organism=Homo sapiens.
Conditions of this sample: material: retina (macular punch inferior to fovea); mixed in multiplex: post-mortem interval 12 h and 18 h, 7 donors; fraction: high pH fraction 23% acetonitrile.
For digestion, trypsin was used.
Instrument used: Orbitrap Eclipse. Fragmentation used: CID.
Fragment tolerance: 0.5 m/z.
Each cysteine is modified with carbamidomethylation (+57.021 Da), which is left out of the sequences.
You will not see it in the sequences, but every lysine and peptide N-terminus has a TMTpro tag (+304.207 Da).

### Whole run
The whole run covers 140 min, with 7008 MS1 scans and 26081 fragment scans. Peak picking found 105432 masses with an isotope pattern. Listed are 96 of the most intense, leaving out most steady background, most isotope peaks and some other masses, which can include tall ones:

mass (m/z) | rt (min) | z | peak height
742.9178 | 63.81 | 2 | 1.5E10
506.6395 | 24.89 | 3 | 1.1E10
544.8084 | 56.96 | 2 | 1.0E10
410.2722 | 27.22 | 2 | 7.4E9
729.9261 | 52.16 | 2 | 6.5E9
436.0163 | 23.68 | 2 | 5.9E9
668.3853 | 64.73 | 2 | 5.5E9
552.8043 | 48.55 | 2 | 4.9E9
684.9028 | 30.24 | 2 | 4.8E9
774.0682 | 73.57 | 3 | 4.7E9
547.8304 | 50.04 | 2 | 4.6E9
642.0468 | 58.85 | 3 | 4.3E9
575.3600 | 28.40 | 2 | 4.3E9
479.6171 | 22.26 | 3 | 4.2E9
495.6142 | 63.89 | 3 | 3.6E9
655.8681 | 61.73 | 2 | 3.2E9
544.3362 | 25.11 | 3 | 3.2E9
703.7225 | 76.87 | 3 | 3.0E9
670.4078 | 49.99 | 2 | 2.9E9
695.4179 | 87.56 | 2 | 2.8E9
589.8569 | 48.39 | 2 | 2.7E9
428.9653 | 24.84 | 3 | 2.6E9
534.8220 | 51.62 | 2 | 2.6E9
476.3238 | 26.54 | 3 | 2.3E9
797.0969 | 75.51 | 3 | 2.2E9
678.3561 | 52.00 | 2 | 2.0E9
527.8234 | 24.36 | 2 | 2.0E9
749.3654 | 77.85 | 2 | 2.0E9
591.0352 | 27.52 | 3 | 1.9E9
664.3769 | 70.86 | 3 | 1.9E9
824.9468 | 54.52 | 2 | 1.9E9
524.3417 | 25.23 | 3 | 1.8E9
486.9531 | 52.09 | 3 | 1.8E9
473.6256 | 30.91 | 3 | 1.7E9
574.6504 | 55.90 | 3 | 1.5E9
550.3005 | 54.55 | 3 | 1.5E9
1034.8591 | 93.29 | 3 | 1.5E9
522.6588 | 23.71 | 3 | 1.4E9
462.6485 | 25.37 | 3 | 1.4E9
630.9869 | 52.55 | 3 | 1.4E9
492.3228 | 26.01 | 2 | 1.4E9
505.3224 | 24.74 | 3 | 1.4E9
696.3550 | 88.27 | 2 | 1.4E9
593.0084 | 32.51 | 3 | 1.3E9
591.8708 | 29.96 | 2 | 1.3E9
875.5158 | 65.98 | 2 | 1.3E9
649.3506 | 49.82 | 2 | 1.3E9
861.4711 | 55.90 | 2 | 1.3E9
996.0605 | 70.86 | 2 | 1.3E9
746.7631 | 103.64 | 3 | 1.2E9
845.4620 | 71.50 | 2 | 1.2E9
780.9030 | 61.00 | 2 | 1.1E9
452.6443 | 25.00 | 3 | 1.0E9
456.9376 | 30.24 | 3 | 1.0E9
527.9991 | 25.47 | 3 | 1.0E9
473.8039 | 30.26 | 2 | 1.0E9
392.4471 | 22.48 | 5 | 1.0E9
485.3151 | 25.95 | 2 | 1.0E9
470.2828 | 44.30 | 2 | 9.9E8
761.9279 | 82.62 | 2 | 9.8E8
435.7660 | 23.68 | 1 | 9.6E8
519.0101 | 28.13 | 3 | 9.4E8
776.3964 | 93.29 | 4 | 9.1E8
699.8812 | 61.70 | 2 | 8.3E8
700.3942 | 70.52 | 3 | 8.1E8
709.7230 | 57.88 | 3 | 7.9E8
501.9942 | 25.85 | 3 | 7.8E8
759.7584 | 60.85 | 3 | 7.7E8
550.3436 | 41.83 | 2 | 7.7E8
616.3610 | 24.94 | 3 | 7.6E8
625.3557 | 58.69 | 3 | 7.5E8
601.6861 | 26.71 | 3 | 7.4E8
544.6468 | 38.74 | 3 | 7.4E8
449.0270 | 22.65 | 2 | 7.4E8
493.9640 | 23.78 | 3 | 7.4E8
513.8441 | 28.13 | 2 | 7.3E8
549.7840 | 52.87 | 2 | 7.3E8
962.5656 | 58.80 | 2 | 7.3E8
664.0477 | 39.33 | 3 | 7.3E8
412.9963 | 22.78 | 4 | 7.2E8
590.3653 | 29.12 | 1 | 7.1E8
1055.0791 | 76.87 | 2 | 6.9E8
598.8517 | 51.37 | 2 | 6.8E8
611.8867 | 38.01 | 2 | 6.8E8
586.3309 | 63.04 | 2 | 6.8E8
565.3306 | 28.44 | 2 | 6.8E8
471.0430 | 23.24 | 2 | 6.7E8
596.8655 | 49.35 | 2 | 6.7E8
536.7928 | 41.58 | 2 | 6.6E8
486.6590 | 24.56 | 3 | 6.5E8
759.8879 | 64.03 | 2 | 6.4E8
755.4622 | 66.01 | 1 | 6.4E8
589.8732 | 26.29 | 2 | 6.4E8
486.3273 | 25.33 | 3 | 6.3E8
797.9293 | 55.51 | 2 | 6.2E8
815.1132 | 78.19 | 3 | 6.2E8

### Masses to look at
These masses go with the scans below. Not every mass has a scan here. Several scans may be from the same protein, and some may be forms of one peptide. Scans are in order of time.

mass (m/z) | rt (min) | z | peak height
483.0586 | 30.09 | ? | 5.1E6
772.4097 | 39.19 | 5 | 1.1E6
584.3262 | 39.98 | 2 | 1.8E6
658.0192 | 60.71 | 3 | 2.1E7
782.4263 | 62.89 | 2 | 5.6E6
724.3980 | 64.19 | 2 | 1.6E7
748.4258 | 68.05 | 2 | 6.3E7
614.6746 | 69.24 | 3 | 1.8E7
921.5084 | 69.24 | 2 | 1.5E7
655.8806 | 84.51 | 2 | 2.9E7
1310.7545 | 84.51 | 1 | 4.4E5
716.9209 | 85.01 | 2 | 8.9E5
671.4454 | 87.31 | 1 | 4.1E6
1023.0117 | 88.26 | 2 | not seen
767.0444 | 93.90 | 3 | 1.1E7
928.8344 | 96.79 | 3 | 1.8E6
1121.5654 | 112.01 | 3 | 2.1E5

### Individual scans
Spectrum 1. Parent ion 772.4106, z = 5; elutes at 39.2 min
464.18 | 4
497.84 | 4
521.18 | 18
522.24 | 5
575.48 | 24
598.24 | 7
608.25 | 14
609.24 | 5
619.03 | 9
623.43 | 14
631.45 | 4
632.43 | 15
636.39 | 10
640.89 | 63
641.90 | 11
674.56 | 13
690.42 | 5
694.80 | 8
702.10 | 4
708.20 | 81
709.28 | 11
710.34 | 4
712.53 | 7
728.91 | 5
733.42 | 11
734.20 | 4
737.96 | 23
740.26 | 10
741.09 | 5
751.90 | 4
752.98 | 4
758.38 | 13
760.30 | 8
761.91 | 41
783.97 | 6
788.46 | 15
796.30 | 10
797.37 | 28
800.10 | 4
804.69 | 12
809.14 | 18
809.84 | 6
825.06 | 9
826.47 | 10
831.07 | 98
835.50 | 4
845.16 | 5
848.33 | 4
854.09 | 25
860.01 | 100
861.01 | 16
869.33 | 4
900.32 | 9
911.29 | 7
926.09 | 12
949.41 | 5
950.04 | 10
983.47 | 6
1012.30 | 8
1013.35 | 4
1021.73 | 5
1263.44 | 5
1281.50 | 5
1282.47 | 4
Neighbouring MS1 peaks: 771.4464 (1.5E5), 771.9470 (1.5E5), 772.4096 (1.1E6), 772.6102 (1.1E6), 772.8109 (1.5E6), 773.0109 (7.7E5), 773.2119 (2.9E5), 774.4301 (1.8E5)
Match: QEKPAEKPAETPVATSPTATDSTSGDSSR (secure, 99%)
Marked peaks:
y4 464.18
y5 521.18
y5 isotope 522.24
y6 608.25
y6 isotope 609.24
y16-H2O^2 761.91
y8 796.30
b14^3 797.37
b15^3 831.07
b16^3 or y18-H2O^2 860.01
b18^3 926.09
y10 1012.30
y10 isotope 1013.35
y13-H2O 1263.44
y13 1281.50
y13 isotope 1282.47

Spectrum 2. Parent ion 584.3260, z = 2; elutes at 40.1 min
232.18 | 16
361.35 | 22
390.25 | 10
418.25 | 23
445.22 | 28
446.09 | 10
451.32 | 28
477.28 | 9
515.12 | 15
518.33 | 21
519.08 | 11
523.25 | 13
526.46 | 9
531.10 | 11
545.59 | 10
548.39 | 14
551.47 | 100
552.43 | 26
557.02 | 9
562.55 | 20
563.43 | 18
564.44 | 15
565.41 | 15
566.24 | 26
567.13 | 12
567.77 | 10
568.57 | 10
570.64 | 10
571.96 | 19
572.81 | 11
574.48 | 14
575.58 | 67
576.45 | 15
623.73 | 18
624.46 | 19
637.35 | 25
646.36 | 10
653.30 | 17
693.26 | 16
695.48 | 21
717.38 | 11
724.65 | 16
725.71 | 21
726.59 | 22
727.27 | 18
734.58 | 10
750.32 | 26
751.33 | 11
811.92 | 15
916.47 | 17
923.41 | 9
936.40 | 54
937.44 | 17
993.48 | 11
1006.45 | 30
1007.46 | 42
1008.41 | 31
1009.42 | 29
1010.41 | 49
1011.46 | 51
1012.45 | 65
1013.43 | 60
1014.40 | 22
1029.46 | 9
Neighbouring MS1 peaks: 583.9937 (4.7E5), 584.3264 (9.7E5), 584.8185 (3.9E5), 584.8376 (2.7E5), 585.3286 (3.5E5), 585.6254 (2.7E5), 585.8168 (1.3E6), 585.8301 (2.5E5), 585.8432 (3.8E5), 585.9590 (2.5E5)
Match: IFQNEGR (probable, 90%)
Marked peaks:
y2 232.18
a1 390.25
b1 418.25
b2 565.41
prec-H2O^2 575.58
b3 693.26
y6 750.32
y6 isotope 751.33
b5 936.40
b5 isotope 937.44
b6 993.48

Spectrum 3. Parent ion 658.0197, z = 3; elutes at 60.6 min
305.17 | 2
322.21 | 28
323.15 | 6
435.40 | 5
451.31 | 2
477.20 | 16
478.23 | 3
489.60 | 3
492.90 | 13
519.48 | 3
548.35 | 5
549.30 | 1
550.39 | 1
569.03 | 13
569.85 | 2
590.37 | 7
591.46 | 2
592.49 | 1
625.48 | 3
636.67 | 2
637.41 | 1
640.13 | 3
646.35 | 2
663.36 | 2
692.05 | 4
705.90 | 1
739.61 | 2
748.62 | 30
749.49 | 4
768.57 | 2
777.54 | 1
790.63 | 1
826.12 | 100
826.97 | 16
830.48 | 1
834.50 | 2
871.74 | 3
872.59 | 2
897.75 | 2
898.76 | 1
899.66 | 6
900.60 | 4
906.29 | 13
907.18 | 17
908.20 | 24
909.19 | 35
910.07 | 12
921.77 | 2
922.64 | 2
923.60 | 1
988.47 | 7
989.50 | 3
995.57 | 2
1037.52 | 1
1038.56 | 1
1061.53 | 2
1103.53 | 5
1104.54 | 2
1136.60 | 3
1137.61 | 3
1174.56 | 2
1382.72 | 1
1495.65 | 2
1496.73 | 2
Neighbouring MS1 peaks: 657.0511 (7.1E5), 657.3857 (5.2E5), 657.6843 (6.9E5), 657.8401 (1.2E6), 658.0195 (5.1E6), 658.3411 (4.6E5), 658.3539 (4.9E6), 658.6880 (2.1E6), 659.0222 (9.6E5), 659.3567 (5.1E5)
Match: GDIPWDDKDFR (secure, 99%)
Marked peaks:
y2 322.21
y4^2 435.40
b2 477.20
b2 isotope 478.23
y5^2 492.90
b3 590.37
b3 isotope 591.46
y8^2 692.05
y9^2 748.62
b9^2 826.12
b10^2 899.66
b6 988.47
b6 isotope 989.50
b7 1103.53
b7 isotope 1104.54
y8 1382.72

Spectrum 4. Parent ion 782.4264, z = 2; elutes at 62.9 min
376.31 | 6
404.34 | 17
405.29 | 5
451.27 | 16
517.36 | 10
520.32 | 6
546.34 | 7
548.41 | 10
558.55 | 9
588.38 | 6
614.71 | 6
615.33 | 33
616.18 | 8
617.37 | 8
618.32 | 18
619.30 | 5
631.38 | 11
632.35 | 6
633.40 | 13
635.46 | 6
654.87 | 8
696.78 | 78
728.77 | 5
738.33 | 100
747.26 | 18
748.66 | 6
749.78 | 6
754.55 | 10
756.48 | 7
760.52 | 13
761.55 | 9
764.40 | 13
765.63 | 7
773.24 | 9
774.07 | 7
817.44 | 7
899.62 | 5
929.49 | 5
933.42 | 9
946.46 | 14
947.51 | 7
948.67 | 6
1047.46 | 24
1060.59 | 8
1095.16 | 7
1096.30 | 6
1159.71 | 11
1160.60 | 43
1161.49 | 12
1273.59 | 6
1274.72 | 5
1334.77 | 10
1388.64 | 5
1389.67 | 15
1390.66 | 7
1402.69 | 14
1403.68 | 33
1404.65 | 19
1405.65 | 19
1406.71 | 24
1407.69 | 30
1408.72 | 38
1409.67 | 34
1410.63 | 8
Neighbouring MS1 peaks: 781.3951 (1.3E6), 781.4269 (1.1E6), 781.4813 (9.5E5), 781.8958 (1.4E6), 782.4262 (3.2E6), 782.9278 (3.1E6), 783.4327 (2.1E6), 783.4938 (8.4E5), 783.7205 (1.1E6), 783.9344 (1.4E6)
Match: VINWENVTER (secure, 99%)
Marked peaks:
a1 376.31
b1 404.34
b2 517.36
y5 618.32
y5 isotope 619.30
b3 631.38
y6 747.26
prec-H2O^2 773.24
b4 817.44
b5-NH3 929.49
y7 933.42
b5 946.46
b5 isotope 947.51
y8 1047.46
b6 1060.59
b7 1159.71
y9 1160.60
y9 isotope 1161.49
b9 1389.67
b9 isotope 1390.66

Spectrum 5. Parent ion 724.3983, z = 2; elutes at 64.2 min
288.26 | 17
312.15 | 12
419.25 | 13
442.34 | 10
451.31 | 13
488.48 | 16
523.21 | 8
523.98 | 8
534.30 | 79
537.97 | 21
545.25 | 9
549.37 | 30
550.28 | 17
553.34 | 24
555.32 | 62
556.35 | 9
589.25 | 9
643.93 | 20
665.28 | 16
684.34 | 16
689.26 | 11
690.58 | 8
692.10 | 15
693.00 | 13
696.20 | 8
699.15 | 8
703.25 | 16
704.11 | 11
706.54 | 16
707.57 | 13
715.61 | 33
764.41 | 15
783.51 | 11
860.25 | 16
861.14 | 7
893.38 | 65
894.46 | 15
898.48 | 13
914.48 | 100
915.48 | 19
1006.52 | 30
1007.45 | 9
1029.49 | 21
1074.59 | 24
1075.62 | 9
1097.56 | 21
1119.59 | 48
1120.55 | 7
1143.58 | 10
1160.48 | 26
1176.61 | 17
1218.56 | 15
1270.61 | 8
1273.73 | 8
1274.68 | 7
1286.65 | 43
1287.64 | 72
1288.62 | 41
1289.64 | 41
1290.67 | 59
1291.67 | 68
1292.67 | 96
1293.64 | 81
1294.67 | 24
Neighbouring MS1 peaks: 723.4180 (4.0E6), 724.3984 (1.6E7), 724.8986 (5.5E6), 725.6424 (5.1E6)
Match: NDMVELLGPR (secure, 99%)
Marked peaks:
y3-NH3 312.15
b1 419.25
y4 442.34
b2 534.30
y5 555.32
y5 isotope 556.35
b3 665.28
y6 684.34
prec-H2O^2 715.61
b4 764.41
y7 783.51
b5 893.38
b5 isotope 894.46
y8 914.48
y8 isotope 915.48
b6 1006.52
b6 isotope 1007.45
y9 1029.49
b7 1119.59
b7 isotope 1120.55
b8 1176.61
b9 1273.73
b9 isotope 1274.68

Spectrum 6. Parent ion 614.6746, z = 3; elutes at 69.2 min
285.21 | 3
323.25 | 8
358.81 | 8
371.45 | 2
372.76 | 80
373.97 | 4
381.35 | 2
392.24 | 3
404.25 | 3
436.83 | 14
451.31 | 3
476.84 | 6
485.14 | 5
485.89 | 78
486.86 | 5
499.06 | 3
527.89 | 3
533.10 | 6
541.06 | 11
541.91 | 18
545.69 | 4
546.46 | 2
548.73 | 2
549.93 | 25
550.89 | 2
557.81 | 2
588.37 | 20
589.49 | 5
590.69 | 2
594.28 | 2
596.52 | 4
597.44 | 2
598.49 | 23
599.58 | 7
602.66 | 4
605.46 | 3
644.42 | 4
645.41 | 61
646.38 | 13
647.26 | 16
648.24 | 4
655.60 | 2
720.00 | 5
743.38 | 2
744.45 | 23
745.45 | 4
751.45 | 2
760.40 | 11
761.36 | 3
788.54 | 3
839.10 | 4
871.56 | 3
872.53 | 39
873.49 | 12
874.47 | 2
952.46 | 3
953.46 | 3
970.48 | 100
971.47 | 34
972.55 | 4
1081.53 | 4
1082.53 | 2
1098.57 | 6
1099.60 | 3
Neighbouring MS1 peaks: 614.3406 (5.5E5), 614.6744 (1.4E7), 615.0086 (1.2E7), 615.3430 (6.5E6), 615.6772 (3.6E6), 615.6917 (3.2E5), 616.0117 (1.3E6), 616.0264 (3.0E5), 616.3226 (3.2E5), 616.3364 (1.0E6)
Match: SPVGVQPILNEHTF (secure, 99%)
Marked peaks:
b4^2 323.25
b5^2 372.76
b1 392.24
y3 404.25
b6^2 436.83
y8^2 485.89
b8^2 541.91
y9^2 549.93
b3 588.37
b9^2 598.49
b4 645.41
b4 isotope 646.38
y5 647.26
y5 isotope 648.24
b10^2 655.60
b11^2 720.00
b5 744.45
b5 isotope 745.45
y6 760.40
y6 isotope 761.36
b12^2 788.54
b13^2 839.10
b6 872.53
y8 970.48
y8 isotope 971.47
y9-NH3 1081.53
y9 1098.57
y9 isotope 1099.60

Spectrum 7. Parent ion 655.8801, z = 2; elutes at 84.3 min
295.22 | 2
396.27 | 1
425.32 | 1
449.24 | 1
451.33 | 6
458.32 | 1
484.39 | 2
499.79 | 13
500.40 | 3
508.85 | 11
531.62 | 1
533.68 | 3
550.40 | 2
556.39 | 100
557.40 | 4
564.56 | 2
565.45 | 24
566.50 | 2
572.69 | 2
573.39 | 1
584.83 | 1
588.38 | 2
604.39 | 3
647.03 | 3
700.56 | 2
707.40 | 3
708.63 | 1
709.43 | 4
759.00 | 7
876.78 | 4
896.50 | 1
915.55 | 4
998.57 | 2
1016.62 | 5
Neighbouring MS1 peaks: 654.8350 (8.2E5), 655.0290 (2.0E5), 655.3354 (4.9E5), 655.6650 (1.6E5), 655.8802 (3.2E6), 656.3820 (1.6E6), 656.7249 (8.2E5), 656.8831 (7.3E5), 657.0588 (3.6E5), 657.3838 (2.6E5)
Match: DIAPTLTLY (probable, 85%) / something else (outside chance, 15%)
Marked peaks:
y2 295.22
y3 396.27
b3 604.39
prec-H2O^2 647.03
y6 707.40
b6 915.55
b7-H2O 998.57
b7 1016.62

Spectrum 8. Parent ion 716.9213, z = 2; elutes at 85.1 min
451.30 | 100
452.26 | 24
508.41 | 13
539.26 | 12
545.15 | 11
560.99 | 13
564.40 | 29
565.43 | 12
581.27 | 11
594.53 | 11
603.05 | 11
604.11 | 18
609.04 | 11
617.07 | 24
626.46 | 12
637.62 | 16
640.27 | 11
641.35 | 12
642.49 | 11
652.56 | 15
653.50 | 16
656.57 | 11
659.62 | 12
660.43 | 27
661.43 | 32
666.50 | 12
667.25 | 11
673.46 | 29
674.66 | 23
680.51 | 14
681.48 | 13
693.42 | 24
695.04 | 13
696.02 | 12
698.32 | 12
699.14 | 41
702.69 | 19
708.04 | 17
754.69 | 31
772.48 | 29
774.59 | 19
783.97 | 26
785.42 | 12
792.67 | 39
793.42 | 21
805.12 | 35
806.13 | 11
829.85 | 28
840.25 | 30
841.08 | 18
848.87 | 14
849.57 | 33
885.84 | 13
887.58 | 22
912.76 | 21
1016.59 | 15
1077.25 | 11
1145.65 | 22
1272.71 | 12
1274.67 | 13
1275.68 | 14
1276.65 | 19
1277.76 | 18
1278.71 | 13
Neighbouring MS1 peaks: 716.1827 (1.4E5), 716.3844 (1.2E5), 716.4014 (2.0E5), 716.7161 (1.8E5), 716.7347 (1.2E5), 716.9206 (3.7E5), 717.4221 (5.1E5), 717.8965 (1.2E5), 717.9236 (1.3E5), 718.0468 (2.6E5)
Match: LQDLIEEIR (favoured, 70%) / QLDLLELER (outside chance, 20%)
Marked peaks (best match):
y8^2 508.41
y5-H2O 641.35
b3 661.43
prec-H2O^2 708.04
y6 772.48
b4 774.59
b5 or y7 887.58
b6 1016.59
b7 1145.65

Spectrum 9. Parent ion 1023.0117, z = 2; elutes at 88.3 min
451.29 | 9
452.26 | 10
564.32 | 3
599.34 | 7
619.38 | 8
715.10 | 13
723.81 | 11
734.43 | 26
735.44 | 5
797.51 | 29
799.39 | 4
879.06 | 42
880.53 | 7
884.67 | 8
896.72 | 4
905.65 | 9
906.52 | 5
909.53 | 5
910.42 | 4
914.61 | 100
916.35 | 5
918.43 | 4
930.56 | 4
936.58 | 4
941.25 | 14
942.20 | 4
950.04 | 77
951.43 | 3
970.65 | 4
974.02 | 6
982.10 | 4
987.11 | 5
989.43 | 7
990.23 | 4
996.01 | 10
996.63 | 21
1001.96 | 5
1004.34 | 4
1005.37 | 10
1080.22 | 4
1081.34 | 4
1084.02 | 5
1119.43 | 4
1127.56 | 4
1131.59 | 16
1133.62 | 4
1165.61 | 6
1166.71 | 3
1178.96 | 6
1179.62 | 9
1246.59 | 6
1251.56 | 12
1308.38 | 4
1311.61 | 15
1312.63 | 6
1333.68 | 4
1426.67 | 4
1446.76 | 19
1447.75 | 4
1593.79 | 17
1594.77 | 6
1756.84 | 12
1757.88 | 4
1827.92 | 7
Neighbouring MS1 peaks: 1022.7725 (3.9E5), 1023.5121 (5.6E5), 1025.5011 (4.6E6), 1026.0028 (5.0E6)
Match: SNLDPSNVDSLFYAAQ (secure, 99%)
Marked peaks:
y4 452.26
y5 599.34
b3 619.38
b4 734.43
b4 isotope 735.44
y7 799.39
y8 914.61
b6 918.43
y10 1127.56
b8 1131.59
b9 1246.59
y12 1311.61
y12 isotope 1312.63
b10 1333.68
y13 1426.67
b11 1446.76
b11 isotope 1447.75
b12 1593.79
b12 isotope 1594.77
b13 1756.84
b13 isotope 1757.88
b14 1827.92

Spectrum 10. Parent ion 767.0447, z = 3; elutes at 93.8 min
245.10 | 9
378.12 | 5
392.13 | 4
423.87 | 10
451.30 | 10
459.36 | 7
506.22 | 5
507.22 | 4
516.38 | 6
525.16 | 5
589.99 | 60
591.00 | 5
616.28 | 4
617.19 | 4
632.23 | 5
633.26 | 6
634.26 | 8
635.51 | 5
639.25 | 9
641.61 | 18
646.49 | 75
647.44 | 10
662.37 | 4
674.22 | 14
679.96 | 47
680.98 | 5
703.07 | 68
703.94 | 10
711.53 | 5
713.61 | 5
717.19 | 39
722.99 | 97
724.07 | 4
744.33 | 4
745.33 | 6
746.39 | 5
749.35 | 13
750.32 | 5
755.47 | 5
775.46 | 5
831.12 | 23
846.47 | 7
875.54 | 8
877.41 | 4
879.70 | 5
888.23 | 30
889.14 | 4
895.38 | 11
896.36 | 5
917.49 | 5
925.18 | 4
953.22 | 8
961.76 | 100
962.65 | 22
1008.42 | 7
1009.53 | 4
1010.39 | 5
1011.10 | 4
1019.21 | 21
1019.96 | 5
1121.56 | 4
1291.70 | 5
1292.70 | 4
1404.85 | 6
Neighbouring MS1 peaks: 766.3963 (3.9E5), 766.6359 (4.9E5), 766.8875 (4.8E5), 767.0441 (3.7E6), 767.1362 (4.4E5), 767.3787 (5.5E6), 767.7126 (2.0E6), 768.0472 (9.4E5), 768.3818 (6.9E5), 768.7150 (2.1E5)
Match: NENLAANFLLQQNFDED (probable, 90%)
Marked peaks:
y2-H2O 245.10
y3 378.12
b5^2 423.87
y4 525.16
b8^2 589.99
a3 634.26
y5 639.25
b9^2 646.49
b3 662.37
b10^2 703.07
y6-H2O 749.35
b4 775.46
b12^2 831.12
b5 846.47
y7-H2O 877.41
b13^2 888.23
y7 895.38
y7 isotope 896.36
b6 917.49
b14^2 961.76
y8 1008.42
y8 isotope 1009.53
b15^2 1019.21
y9 1121.56
b9 1291.70
b9 isotope 1292.70
b10 1404.85

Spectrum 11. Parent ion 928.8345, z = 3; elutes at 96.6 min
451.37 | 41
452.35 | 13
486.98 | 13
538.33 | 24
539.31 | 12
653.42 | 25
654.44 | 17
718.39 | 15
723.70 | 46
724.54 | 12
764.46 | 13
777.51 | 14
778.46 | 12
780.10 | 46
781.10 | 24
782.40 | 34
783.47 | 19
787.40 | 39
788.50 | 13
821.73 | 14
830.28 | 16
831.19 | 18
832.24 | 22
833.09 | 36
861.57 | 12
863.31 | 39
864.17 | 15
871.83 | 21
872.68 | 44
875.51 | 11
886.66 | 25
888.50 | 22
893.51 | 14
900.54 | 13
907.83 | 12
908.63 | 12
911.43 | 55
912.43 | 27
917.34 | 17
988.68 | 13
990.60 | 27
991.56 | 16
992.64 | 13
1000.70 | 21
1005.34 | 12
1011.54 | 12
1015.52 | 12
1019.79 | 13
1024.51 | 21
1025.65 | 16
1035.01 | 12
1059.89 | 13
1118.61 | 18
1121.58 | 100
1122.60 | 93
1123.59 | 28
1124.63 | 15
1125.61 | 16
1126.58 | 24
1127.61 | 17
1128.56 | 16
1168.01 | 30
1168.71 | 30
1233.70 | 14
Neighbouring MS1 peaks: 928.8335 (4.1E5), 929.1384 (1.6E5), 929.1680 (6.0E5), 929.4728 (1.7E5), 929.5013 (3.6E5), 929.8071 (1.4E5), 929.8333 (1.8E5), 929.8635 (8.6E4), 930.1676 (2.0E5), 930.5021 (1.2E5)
Match: DVQETLMPQVLTTLEEDSK (secure, 99%)
Marked peaks:
y1 451.37
y1 isotope 452.35
y2 538.33
y2 isotope 539.31
y3 653.42
b10^2 723.70
b11^2 780.10
y4 782.40
y4 isotope 783.47
y5 911.43
y5 isotope 912.43
b6 990.60
b6 isotope 991.56
y15^2 1005.34
y6 1024.51
y6 isotope 1025.65
b7 1121.58
y7 1125.61
b18^2 1168.01

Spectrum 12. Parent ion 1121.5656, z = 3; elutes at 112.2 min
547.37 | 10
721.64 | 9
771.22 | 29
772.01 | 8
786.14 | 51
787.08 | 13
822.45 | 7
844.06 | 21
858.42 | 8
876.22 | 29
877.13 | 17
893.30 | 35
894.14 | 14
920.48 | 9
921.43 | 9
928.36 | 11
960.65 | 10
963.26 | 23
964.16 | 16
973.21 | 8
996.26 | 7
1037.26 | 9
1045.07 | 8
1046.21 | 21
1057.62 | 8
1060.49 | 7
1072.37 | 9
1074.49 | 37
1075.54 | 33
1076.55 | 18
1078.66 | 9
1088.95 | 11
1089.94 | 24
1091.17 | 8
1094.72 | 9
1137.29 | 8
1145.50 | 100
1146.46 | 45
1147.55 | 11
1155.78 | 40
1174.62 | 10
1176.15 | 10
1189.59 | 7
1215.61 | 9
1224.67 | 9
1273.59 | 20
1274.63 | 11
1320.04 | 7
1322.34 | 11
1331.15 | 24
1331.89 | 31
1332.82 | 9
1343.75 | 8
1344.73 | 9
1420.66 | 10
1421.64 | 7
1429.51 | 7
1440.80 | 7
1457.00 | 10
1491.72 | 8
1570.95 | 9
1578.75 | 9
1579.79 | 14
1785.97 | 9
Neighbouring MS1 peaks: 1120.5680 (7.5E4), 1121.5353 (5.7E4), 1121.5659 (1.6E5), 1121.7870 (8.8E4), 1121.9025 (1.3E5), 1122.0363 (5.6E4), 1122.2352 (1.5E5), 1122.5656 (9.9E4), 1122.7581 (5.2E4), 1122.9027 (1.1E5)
Match: LEPTLENLENLDVSAFQAPEDLLDGCR (probable, 90%)
Marked peaks:
b2 547.37
b11^2 786.14
b5 858.42
b13^2 893.30
b15-H2O^2 963.26
y9-NH3 1057.62
y9 1074.49
y10 1145.50
y10 isotope 1146.46
y11 1273.59
y11 isotope 1274.63
b9 1343.75
y12 1420.66
y12 isotope 1421.64
b10-NH3 1440.80
y13 1491.72
b11 1570.95
y14 1578.75

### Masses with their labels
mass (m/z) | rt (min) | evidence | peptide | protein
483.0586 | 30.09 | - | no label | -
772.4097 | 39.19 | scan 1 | QEKPAEKPAETPVATSPTATDSTSGDSSR | RAD23B
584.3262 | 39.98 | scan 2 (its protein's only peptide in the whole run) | IFQNEGR | CROT (rests on one peptide)
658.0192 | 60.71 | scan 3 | GDIPWDDKDFR | AFG3L2
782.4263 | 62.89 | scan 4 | VINWENVTER | SOD2
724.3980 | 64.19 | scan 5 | NDMVELLGPR | AFG3L2
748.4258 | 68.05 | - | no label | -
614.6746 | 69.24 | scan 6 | SPVGVQPILNEHTF | HP (or a close relative)
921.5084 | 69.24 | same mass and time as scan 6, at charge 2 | SPVGVQPILNEHTF | HP (or a close relative)
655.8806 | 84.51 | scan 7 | DIAPTLTLY | HP (or a close relative)
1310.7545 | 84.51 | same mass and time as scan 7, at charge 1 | DIAPTLTLY | HP (or a close relative)
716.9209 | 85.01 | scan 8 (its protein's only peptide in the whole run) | LQDLIEEIR (uncertain) | AP1G2, if the peptide is right (rests on one peptide)
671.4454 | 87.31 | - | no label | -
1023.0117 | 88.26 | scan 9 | SNLDPSNVDSLFYAAQ | RPN2
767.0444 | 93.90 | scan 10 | NENLAANFLLQQNFDED | RAD23B
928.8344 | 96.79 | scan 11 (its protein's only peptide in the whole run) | DVQETLMPQVLTTLEEDSK | DNAAF5 (rests on one peptide)
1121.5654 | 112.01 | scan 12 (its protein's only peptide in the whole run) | LEPTLENLENLDVSAFQAPEDLLDGCR | TOPBP1 (rests on one peptide)

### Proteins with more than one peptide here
- Scans 1 and 10: 2 peptides of UV excision repair protein RAD23 homolog B (RAD23B, P54727). These scans cover residues 145-173 and 393-409 of its 409 residues.
- Scans 3 and 5: 2 peptides of Mitochondrial inner membrane m-AAA protease component AFG3L2 (AFG3L2, Q9Y4W6). These scans cover residues 134-144 and 739-748 of its 797 residues.
- Scans 6 and 7: 2 peptides of Haptoglobin (HP, P00738). These scans cover residues 216-224 and 326-339 of its 406 residues. Each could also come from a close relative.